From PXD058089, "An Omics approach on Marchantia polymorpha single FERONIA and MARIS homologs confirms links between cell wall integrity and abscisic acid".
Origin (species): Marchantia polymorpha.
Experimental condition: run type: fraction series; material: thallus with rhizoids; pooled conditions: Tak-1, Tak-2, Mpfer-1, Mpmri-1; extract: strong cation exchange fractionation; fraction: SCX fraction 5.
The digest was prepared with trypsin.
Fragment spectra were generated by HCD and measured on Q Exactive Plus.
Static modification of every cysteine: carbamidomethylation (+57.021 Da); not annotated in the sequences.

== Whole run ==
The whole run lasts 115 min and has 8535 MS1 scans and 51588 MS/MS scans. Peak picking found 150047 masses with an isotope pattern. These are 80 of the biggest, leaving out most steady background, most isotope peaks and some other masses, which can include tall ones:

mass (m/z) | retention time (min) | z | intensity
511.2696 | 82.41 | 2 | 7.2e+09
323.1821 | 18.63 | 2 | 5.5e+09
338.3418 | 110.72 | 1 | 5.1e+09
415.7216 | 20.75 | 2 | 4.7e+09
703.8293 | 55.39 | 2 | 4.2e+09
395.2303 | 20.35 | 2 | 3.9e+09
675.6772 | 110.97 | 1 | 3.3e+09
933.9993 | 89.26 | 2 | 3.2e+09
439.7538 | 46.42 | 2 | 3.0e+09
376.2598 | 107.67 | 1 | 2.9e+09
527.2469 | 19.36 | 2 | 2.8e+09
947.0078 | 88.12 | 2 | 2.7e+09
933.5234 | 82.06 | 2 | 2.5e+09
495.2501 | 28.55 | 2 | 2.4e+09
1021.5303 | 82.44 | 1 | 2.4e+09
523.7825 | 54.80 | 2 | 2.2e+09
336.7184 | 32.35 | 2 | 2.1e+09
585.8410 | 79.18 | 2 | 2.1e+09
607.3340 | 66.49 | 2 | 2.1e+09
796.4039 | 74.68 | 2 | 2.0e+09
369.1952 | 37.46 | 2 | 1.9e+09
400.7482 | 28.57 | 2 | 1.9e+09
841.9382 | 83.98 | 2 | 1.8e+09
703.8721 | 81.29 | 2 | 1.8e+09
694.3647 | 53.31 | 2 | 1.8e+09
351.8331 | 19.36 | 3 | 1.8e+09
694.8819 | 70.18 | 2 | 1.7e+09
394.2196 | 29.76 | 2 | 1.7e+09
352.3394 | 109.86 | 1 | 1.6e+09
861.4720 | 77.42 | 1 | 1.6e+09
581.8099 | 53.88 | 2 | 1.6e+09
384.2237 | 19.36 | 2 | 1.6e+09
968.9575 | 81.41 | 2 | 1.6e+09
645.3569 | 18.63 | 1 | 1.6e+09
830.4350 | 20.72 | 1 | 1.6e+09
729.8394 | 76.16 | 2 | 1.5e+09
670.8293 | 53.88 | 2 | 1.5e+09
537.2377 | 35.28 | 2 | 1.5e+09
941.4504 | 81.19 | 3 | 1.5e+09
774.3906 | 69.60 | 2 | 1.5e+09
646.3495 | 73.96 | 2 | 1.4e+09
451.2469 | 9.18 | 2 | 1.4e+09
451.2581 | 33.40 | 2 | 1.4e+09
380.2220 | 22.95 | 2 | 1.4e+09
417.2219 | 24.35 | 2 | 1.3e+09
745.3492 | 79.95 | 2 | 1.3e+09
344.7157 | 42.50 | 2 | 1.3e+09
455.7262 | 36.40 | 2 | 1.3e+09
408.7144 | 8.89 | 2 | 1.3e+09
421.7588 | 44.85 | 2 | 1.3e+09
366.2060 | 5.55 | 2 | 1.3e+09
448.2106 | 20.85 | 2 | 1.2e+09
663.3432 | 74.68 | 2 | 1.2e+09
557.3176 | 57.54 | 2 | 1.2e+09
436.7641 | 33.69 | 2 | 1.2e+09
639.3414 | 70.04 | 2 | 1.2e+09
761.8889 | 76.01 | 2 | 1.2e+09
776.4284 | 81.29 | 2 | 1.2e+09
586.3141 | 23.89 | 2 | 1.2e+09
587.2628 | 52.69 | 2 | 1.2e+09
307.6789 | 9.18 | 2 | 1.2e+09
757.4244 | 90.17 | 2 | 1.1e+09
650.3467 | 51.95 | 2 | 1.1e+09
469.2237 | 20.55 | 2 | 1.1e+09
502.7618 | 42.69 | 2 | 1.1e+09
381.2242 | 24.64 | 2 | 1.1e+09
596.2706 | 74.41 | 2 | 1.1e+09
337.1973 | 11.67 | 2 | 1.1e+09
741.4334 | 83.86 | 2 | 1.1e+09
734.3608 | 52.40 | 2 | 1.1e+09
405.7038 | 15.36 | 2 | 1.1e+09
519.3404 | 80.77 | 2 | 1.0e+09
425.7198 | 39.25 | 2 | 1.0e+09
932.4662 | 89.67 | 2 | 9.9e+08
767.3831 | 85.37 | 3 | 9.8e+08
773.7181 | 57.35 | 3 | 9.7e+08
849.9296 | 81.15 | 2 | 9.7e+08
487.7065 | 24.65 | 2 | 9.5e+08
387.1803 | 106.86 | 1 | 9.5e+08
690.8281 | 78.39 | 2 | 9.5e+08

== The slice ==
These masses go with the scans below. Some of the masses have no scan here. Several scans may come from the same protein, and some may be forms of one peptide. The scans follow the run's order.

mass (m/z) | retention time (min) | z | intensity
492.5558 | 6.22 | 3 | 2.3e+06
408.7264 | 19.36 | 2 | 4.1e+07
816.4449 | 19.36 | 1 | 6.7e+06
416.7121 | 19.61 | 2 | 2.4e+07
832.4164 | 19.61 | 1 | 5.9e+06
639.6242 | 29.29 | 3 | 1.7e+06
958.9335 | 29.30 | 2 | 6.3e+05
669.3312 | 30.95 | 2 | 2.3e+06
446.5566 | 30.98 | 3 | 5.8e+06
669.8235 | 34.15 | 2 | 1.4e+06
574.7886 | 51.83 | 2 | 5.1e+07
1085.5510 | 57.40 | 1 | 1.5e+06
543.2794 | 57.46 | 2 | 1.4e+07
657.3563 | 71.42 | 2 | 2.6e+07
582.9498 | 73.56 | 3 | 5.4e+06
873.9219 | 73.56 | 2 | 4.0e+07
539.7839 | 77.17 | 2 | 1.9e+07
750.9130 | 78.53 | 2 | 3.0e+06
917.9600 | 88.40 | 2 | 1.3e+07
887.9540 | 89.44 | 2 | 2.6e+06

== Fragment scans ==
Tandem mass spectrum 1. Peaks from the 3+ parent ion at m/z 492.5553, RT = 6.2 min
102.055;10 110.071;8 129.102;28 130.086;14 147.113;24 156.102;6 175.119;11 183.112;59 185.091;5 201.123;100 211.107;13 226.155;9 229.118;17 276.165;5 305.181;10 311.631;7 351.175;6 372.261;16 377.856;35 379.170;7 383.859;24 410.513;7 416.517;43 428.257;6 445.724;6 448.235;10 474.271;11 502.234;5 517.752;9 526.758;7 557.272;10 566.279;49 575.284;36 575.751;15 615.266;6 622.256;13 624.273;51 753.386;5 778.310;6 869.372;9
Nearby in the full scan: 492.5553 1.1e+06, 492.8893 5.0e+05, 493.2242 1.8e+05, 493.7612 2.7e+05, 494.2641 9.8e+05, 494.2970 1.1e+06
Fragment annotation: no assignments
Sequence: unknown

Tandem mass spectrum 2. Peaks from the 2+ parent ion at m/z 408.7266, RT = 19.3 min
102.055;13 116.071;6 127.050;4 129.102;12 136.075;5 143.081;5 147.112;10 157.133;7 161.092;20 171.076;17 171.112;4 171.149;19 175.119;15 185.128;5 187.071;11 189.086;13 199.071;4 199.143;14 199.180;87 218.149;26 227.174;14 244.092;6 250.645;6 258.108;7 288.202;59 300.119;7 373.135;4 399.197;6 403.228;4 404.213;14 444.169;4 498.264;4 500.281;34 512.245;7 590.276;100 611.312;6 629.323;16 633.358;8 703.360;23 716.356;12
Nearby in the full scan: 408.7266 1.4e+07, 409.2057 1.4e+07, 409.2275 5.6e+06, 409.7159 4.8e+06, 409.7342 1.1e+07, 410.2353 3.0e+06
Fragment annotation:
ion	m/z
y1 +K	147.112
y2 +A	218.149
y4 +GE	404.213
y6 +GE	590.276
y7 +I	703.360
b2 +LI	227.174
y1-H2O	129.102
a2	199.180
internal IG	171.112
internal GE	187.071
internal GEG	244.092
internal GEA	258.108
internal GEGE	373.135
immonium E	102.055
Sequence: LIGEGEAK
Assignment confidence: 98%
Probably co-isolated: TSEPDLR (2+), giving y1 175.119, b2 189.086, y2 288.202, y3 403.228, y4 500.281, y5 629.323, y6 716.356

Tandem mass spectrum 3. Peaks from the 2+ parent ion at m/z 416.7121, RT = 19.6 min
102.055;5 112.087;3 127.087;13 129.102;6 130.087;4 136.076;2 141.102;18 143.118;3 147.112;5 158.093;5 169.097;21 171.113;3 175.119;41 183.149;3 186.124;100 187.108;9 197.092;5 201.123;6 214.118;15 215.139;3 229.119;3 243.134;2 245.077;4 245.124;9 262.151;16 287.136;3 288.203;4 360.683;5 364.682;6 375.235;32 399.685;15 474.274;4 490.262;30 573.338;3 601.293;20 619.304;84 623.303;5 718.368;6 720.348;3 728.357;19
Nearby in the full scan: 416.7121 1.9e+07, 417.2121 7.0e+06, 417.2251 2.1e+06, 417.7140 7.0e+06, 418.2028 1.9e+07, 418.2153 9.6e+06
Fragment annotation:
ion	m/z
y1 +R	175.119
y2 +S	262.151
y3 +I	375.235
y4 +D	490.262
y5 +E	619.304
y6 +V	718.368
b2 +NV	214.118
y1-NH3	158.093
y2-NH3	245.124
y5-H2O	601.293
b2-NH3	197.092
a2	186.124
internal IS	201.123
internal VE	229.119
internal ED	245.077
immonium E	102.055
immonium R-NH3	112.087
Sequence: NVEDISR
Assignment confidence: 99%

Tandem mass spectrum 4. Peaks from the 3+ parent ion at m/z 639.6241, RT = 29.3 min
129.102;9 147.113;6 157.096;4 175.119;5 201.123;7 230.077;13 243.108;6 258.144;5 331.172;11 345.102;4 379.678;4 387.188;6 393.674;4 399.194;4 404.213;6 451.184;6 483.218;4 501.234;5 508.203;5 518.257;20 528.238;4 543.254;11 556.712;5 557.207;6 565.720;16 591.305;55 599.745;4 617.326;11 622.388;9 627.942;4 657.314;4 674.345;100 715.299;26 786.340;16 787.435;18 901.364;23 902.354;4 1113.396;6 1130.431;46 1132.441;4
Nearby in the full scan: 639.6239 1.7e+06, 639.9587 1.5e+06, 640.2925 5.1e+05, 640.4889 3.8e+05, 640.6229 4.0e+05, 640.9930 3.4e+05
Fragment annotation:
ion	m/z
y1 +K	147.113
y3 +QE	404.213
y4 +N	518.257
y5 +V	617.326
y6 +G	674.345
y7 +I	787.435
b3 +SSR	331.172
b5 +PD	543.254
b7 +GD	715.299
b8 +A	786.340
b8++	393.674
b9 +D	901.364
b9++	451.184
b10++ +N	508.203
b11 +D	1130.431
b11++	565.720
y1-H2O	129.102
y2-H2O	258.144
y3-NH3	387.188
y4-NH3	501.234
y6-NH3	657.314
b11-NH3	1113.396
b11-H2O++	556.712
b11-NH3++	557.207
internal GV	157.096
internal DN	230.077
internal NQ	243.108
internal DND	345.102
Sequence: SSRPDGDADNDIGVNQEK
Assignment confidence: 99%

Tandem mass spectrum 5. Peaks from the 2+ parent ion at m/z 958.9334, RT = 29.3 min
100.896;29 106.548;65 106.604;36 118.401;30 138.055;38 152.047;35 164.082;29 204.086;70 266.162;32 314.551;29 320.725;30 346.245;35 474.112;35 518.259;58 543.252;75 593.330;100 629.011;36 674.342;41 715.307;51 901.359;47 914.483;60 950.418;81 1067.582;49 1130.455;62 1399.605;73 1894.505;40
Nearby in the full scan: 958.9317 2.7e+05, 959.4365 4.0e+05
The same neutral mass as scan 4, in a different charge state and at about the same time. Recurring here: scan 4's b5, b7, b9, b11, y4 and y6.
Fragment annotation:
ion	m/z
y4	518.259
y6 +GV	674.342
b5	543.252
b7 +GD	715.307
b9 +AD	901.359
b11 +ND	1130.455
b14 +IGV	1399.605
precursor-NH3++	950.418
Sequence: SSRPDGDADNDIGVNQEK
Assignment confidence: 90%

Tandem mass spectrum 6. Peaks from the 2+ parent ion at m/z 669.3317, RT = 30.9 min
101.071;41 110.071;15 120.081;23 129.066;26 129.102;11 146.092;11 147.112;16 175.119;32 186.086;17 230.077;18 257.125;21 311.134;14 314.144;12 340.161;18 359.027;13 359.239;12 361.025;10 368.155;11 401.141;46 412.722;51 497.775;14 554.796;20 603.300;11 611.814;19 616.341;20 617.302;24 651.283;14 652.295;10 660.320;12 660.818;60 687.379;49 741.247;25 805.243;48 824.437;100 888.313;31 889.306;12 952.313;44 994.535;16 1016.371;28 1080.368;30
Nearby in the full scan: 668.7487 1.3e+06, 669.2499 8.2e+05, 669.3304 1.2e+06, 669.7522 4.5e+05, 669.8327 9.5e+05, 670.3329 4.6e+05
Fragment annotation:
ion	m/z
y1 +R	175.119
y3 +AL	359.239
y5 +QE	616.341
y6 +A	687.379
y7 +H	824.437
y7++	412.722
y9 +GI	994.535
y9++	497.775
y10++ +N	554.796
y11++ +N	611.814
b2 +DN	230.077
b4 +NG	401.141
b6 +IH	651.283
y11-NH3++	603.300
precursor-H2O++	660.320
precursor-NH3++	660.818
immonium Q	101.071
immonium H	110.071
Sequence: DNNGIHAQEALR
Assignment confidence: 99%

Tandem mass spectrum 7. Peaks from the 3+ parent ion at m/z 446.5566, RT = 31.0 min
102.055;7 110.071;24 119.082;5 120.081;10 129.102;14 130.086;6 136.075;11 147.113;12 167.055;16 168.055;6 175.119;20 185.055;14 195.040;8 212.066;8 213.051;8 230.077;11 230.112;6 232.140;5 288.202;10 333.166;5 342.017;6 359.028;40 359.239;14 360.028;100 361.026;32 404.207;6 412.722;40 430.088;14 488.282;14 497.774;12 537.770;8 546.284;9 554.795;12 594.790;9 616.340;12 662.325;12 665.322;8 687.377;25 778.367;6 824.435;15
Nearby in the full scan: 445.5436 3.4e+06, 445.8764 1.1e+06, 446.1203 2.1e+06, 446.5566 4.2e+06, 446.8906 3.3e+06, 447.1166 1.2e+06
Same neutral mass as scan 6, at another charge and at about the same time. Shared peaks include scan 6's y1, y3, y5, y6, y7, y7++, y9++ and y10++.
Fragment annotation:
ion	m/z
y1 +R	175.119
y2 +L	288.202
y3 +A	359.239
y4 +E	488.282
y5 +Q	616.340
y6 +A	687.377
y7 +H	824.435
y7++	412.722
y9++ +GI	497.774
y10++ +N	554.795
b2 +DN	230.077
y7-NH3++	404.207
y10-NH3++	546.284
b2-H2O	212.066
b2-NH3	213.051
immonium E	102.055
immonium H	110.071
Sequence: DNNGIHAQEALR
Assignment confidence: 99%

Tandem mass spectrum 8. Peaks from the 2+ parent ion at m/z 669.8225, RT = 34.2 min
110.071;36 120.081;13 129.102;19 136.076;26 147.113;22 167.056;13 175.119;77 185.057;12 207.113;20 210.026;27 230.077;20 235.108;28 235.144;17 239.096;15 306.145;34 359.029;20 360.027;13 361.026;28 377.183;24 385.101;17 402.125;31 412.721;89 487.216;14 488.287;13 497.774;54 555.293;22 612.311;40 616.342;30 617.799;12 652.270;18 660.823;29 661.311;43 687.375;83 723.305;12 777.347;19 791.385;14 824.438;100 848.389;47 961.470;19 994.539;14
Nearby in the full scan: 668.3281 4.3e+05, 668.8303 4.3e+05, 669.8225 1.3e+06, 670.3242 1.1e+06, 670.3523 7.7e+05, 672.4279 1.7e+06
Relative to scan 6, this peptide measures about 0.98 Da heavier. Recurring here: scan 6's b2, y1, y5, y6, y7, y7++, y9 and y9++. Moved by the same mass, divided by the ion's charge: scan 6's b4 to 402.125, b6 to 652.270, y10++ to 555.293, y11++ to 612.311.
Fragment annotation:
ion	m/z
y1 +R	175.119
y4 +EAL	488.287
y5 +Q	616.342
y6 +A	687.375
y7 +H	824.438
y7++	412.721
y9 +GI	994.539
y9++	497.774
y10++ +N[Deamidated]	555.293
y11++ +N	612.311
b2 +DN	230.077
b4 +N[Deamidated]G	402.125
b6 +IH	652.270
b7 +A	723.305
b4-NH3	385.101
precursor-H2O++	660.823
precursor-NH3++	661.311
immonium H	110.071
Sequence: DNN[Deamidated]GIHAQEALR
Assignment confidence: 99%

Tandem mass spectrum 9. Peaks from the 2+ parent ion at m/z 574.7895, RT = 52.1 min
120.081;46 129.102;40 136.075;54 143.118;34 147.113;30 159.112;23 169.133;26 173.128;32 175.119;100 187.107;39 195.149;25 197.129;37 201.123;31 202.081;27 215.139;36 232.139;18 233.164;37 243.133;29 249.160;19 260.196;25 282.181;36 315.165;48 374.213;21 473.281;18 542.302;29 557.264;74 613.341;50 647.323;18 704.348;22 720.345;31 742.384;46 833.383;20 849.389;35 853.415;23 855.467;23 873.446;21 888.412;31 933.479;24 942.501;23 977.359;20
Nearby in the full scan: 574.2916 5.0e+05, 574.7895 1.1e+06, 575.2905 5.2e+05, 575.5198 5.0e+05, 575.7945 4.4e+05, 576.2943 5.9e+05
Fragment annotation: no assignments
Sequence: no confident match

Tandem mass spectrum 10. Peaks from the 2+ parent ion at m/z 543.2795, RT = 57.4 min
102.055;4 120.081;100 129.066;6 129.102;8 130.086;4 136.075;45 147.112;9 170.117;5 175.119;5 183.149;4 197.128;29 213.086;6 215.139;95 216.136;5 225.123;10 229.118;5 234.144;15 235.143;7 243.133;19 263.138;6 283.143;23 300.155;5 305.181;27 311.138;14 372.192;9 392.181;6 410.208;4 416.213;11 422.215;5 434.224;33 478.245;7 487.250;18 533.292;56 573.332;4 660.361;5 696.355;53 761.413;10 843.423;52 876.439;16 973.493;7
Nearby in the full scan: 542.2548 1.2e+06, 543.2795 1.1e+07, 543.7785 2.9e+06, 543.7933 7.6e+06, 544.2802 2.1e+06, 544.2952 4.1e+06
Fragment annotation:
ion	m/z
y1 +K	147.112
y2 +S	234.144
y3 +A	305.181
y4 +E	434.224
y5 +V	533.292
y6 +Y	696.355
y7 +F	843.423
y7++	422.215
b2 +EI	243.133
y1-H2O	129.102
y1-NH3	130.086
y2-H2O	216.136
y4-H2O	416.213
b2-H2O	225.123
b3-H2O	372.192
a1	102.055
a2	215.139
internal VE	229.118
internal YV-CO	235.143
internal YV	263.138
internal FY-CO	283.143
internal VEA	300.155
internal FY	311.138
internal YVE	392.181
internal FYV	410.208
immonium F	120.081
immonium Y	136.075
Sequence: EIFYVEASK
Assignment confidence: 99%
Probably co-isolated: LPDTSAVLDR (2+), giving y1 175.119, y5 573.332, y6 660.361, y7 761.413, y8 876.439, y9 973.493

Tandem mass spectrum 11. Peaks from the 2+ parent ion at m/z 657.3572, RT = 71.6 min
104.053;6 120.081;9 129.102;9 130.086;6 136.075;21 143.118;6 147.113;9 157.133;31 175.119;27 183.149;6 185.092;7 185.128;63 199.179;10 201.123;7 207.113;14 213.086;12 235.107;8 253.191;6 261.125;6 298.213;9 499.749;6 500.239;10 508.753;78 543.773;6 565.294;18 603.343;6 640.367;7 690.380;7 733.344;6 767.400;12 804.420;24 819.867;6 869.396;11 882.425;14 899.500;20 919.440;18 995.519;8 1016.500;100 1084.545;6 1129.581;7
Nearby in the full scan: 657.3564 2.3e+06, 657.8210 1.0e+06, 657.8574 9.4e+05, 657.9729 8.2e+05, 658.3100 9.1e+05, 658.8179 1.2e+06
Fragment annotation:
ion	m/z
y1 +R	175.119
y5	603.343
y6 +S	690.380
y7 +N	804.420
y8 +D	919.440
y9 +P	1016.500
y9++	508.753
y10 +L	1129.581
y10++	565.294
b2 +AL	185.128
b3 +L	298.213
y9-H2O++	499.749
y9-NH3++	500.239
a2	157.133
internal PD-CO	185.092
internal TV	201.123
internal PD	213.086
Sequence: ALLPDNSTVLDR
Assignment confidence: 99%

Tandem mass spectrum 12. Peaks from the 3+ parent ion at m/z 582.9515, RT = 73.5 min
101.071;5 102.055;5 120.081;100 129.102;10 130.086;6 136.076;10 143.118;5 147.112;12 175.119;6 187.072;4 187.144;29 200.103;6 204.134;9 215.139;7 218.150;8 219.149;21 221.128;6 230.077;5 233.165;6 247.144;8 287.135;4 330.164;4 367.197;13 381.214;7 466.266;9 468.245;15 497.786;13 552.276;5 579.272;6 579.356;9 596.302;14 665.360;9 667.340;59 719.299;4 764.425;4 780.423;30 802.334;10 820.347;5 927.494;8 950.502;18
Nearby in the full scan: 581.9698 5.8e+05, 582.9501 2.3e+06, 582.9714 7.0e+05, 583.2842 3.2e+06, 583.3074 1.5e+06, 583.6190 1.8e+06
Fragment annotation:
ion	m/z
y1 +K	147.112
y2 +A	218.150
y3 +Y	381.214
y4 +S	468.245
y5 +Q	596.302
y6 +A	667.340
y7 +I	780.423
y8 +F	927.494
b2 +FV	247.144
b7	719.299
b8 +T	820.347
y1-H2O	129.102
y1-NH3	130.086
y5-NH3	579.272
b8-H2O	802.334
a2	219.149
internal GE	187.072
internal AQ	200.103
internal ND	230.077
internal AQS	287.135
immonium Q	101.071
immonium E	102.055
immonium F	120.081
immonium Y	136.076
Sequence: FVNDGGETFIAQSYAK
Assignment confidence: 99%

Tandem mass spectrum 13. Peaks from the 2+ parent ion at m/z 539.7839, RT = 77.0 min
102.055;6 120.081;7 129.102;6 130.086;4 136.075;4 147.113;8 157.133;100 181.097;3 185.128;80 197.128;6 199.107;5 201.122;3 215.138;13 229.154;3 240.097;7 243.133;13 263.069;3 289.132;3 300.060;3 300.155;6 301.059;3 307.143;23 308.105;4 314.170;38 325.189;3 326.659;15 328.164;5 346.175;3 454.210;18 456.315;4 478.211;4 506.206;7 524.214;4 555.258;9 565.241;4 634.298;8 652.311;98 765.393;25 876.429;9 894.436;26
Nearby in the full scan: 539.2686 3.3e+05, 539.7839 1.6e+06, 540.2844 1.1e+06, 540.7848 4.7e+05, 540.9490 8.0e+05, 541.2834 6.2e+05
Fragment annotation:
ion	m/z
y1 +K	147.113
y2 +C	307.143
y3 +F	454.210
y4 +T	555.258
y5 +P	652.311
y5++	326.659
y6 +L	765.393
y7 +E	894.436
b2 +AL	185.128
b3 +E	314.170
y1-H2O	129.102
y1-NH3	130.086
y2-H2O	289.132
y5-H2O	634.298
y7-H2O	876.429
a2	157.133
internal PT-H2O	181.097
internal PT	199.107
internal LE-CO	215.138
internal LE	243.133
internal FC	308.105
internal PTF-H2O	328.164
internal PTF	346.175
internal PTFC	506.206
immonium E	102.055
immonium F	120.081
Sequence: ALELPTFCK
Assignment confidence: 99%

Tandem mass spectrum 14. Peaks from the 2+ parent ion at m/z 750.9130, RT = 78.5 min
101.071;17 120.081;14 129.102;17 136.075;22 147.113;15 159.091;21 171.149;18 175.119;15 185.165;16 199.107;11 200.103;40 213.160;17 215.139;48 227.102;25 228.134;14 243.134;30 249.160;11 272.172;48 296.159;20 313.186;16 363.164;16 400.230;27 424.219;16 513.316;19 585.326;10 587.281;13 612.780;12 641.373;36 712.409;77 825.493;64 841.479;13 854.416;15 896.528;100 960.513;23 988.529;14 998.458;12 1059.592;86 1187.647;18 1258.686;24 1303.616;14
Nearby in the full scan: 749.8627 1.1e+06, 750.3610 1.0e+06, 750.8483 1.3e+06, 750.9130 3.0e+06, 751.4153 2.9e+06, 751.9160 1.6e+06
Fragment annotation:
ion	m/z
y1 +R	175.119
y2 +P	272.172
y3 +Q	400.230
y4 +I	513.316
y5 +Q	641.373
y6 +A	712.409
y7 +L	825.493
y8 +A	896.528
y9 +Y	1059.592
y10 +Q	1187.647
y11 +A	1258.686
b2 +EI	243.134
b3-H2O	296.159
b4-H2O	424.219
b5-H2O	587.281
a2	215.139
internal AQ	200.103
internal IAQ	313.186
internal AQY	363.164
immonium Q	101.071
immonium Y	136.075
Sequence: EIAQYALAQIQPR
Assignment confidence: 99%

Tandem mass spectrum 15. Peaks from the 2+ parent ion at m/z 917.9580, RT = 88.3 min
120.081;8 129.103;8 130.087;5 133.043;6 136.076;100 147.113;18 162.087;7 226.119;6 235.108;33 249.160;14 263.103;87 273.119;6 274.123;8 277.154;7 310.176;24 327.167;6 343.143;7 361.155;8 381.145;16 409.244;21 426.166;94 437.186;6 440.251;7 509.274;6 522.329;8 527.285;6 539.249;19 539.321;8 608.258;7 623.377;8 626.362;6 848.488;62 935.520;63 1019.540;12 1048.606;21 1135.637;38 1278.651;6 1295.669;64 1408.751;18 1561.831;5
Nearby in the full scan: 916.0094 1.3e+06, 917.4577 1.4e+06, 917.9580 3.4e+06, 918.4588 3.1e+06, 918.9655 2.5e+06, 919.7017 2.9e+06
Fragment annotation: no assignments
Sequence: unassigned

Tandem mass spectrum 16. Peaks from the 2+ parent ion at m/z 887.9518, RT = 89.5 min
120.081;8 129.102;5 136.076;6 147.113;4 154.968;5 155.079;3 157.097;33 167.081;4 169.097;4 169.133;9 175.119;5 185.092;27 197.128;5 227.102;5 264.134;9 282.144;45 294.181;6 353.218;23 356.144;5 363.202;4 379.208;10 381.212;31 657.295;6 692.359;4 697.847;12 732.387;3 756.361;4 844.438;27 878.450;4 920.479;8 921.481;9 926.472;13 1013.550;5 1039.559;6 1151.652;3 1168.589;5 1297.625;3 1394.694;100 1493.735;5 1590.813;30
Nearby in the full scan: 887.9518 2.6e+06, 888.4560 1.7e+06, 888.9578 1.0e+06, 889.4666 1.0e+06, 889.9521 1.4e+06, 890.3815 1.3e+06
Fragment annotation:
ion	m/z
y1 +R	175.119
y3 +FG	379.208
y5 +YD	657.295
y6 +V	756.361
y8 +GL	926.472
y9 +I	1039.559
y10 +E	1168.589
y12 +PE	1394.694
y12++	697.847
y14 +PV	1590.813
y15++ +P	844.438
b2 +SP	185.092
b3 +P	282.144
b4 +V	381.212
b2-H2O	167.081
b3-H2O	264.134
b4-H2O	363.202
a2	157.097
a4	353.218
internal PV-CO	169.133
internal PV	197.128
internal PE	227.102
internal PPV	294.181
internal PEE	356.144
immonium F	120.081
immonium Y	136.076
Sequence: SPPVPEEIGLVYDFGR
Assignment confidence: 99%

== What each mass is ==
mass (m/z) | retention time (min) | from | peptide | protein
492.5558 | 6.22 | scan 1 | unlabelled | -
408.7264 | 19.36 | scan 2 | LIGEGEAK | NADH dehydrogenase [ubiquinone] 1 beta subcomplex subunit 9 (A0AAF6AUN0)
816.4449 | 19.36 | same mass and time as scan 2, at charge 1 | LIGEGEAK | NADH dehydrogenase [ubiquinone] 1 beta subcomplex subunit 9 (A0AAF6AUN0)
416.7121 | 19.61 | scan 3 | NVEDISR | NADH dehydrogenase [ubiquinone] 1 beta subcomplex subunit 9 (A0AAF6AUN0)
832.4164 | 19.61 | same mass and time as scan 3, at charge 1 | NVEDISR | NADH dehydrogenase [ubiquinone] 1 beta subcomplex subunit 9 (A0AAF6AUN0)
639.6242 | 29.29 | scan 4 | SSRPDGDADNDIGVNQEK | Uncharacterized protein (A0A176WGK7)
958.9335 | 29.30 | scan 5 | SSRPDGDADNDIGVNQEK | Uncharacterized protein (A0A176WGK7)
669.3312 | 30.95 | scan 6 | DNNGIHAQEALR | Uncharacterized protein (A0A176WGK7)
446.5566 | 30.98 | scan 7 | DNNGIHAQEALR | Uncharacterized protein (A0A176WGK7)
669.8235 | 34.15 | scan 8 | DNN[Deamidated]GIHAQEALR | Uncharacterized protein (A0A176WGK7)
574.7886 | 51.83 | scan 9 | unlabelled | -
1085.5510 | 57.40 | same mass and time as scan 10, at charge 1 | EIFYVEASK | NADH dehydrogenase [ubiquinone] 1 beta subcomplex subunit 9 (A0AAF6AUN0)
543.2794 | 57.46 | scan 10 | EIFYVEASK | NADH dehydrogenase [ubiquinone] 1 beta subcomplex subunit 9 (A0AAF6AUN0)
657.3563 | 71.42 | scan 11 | ALLPDNSTVLDR | COP9 signalosome complex subunit 4 (A0A176VJ99)
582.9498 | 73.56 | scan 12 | FVNDGGETFIAQSYAK | Aspartate aminotransferase (A0A176WMD2)
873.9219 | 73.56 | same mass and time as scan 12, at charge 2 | FVNDGGETFIAQSYAK | Aspartate aminotransferase (A0A176WMD2)
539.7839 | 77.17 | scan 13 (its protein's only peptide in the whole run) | ALELPTFCK | Bifunctional inhibitor/plant lipid transfer protein/seed storage helical domain-containing protein (A0A176VFA5) (rests on one peptide)
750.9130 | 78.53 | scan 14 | EIAQYALAQIQPR | COP9 signalosome complex subunit 4 (A0A176VJ99)
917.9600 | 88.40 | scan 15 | unlabelled | -
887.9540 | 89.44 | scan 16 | SPPVPEEIGLVYDFGR | NADH dehydrogenase [ubiquinone] 1 beta subcomplex subunit 9 (A0AAF6AUN0)

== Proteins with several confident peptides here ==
- Scans 2, 3, 10 and 16: 4 peptides of NADH dehydrogenase [ubiquinone] 1 beta subcomplex subunit 9 (Mp_1g26810, A0AAF6AUN0). These scans cover residues 36-44, 54-60, 64-71 and 95-110 of its 116 residues.
- Scans 4, 5, 6, 7 and 8: 2 peptides of Uncharacterized protein (AXG93_2278s1020, A0A176WGK7). These scans cover residues 233-250 and 506-517 of its 587 residues.
- Scans 11 and 14: 2 peptides of COP9 signalosome complex subunit 4 (AXG93_267s1160, A0A176VJ99). These scans cover residues 164-176 and 370-381 of its 477 residues.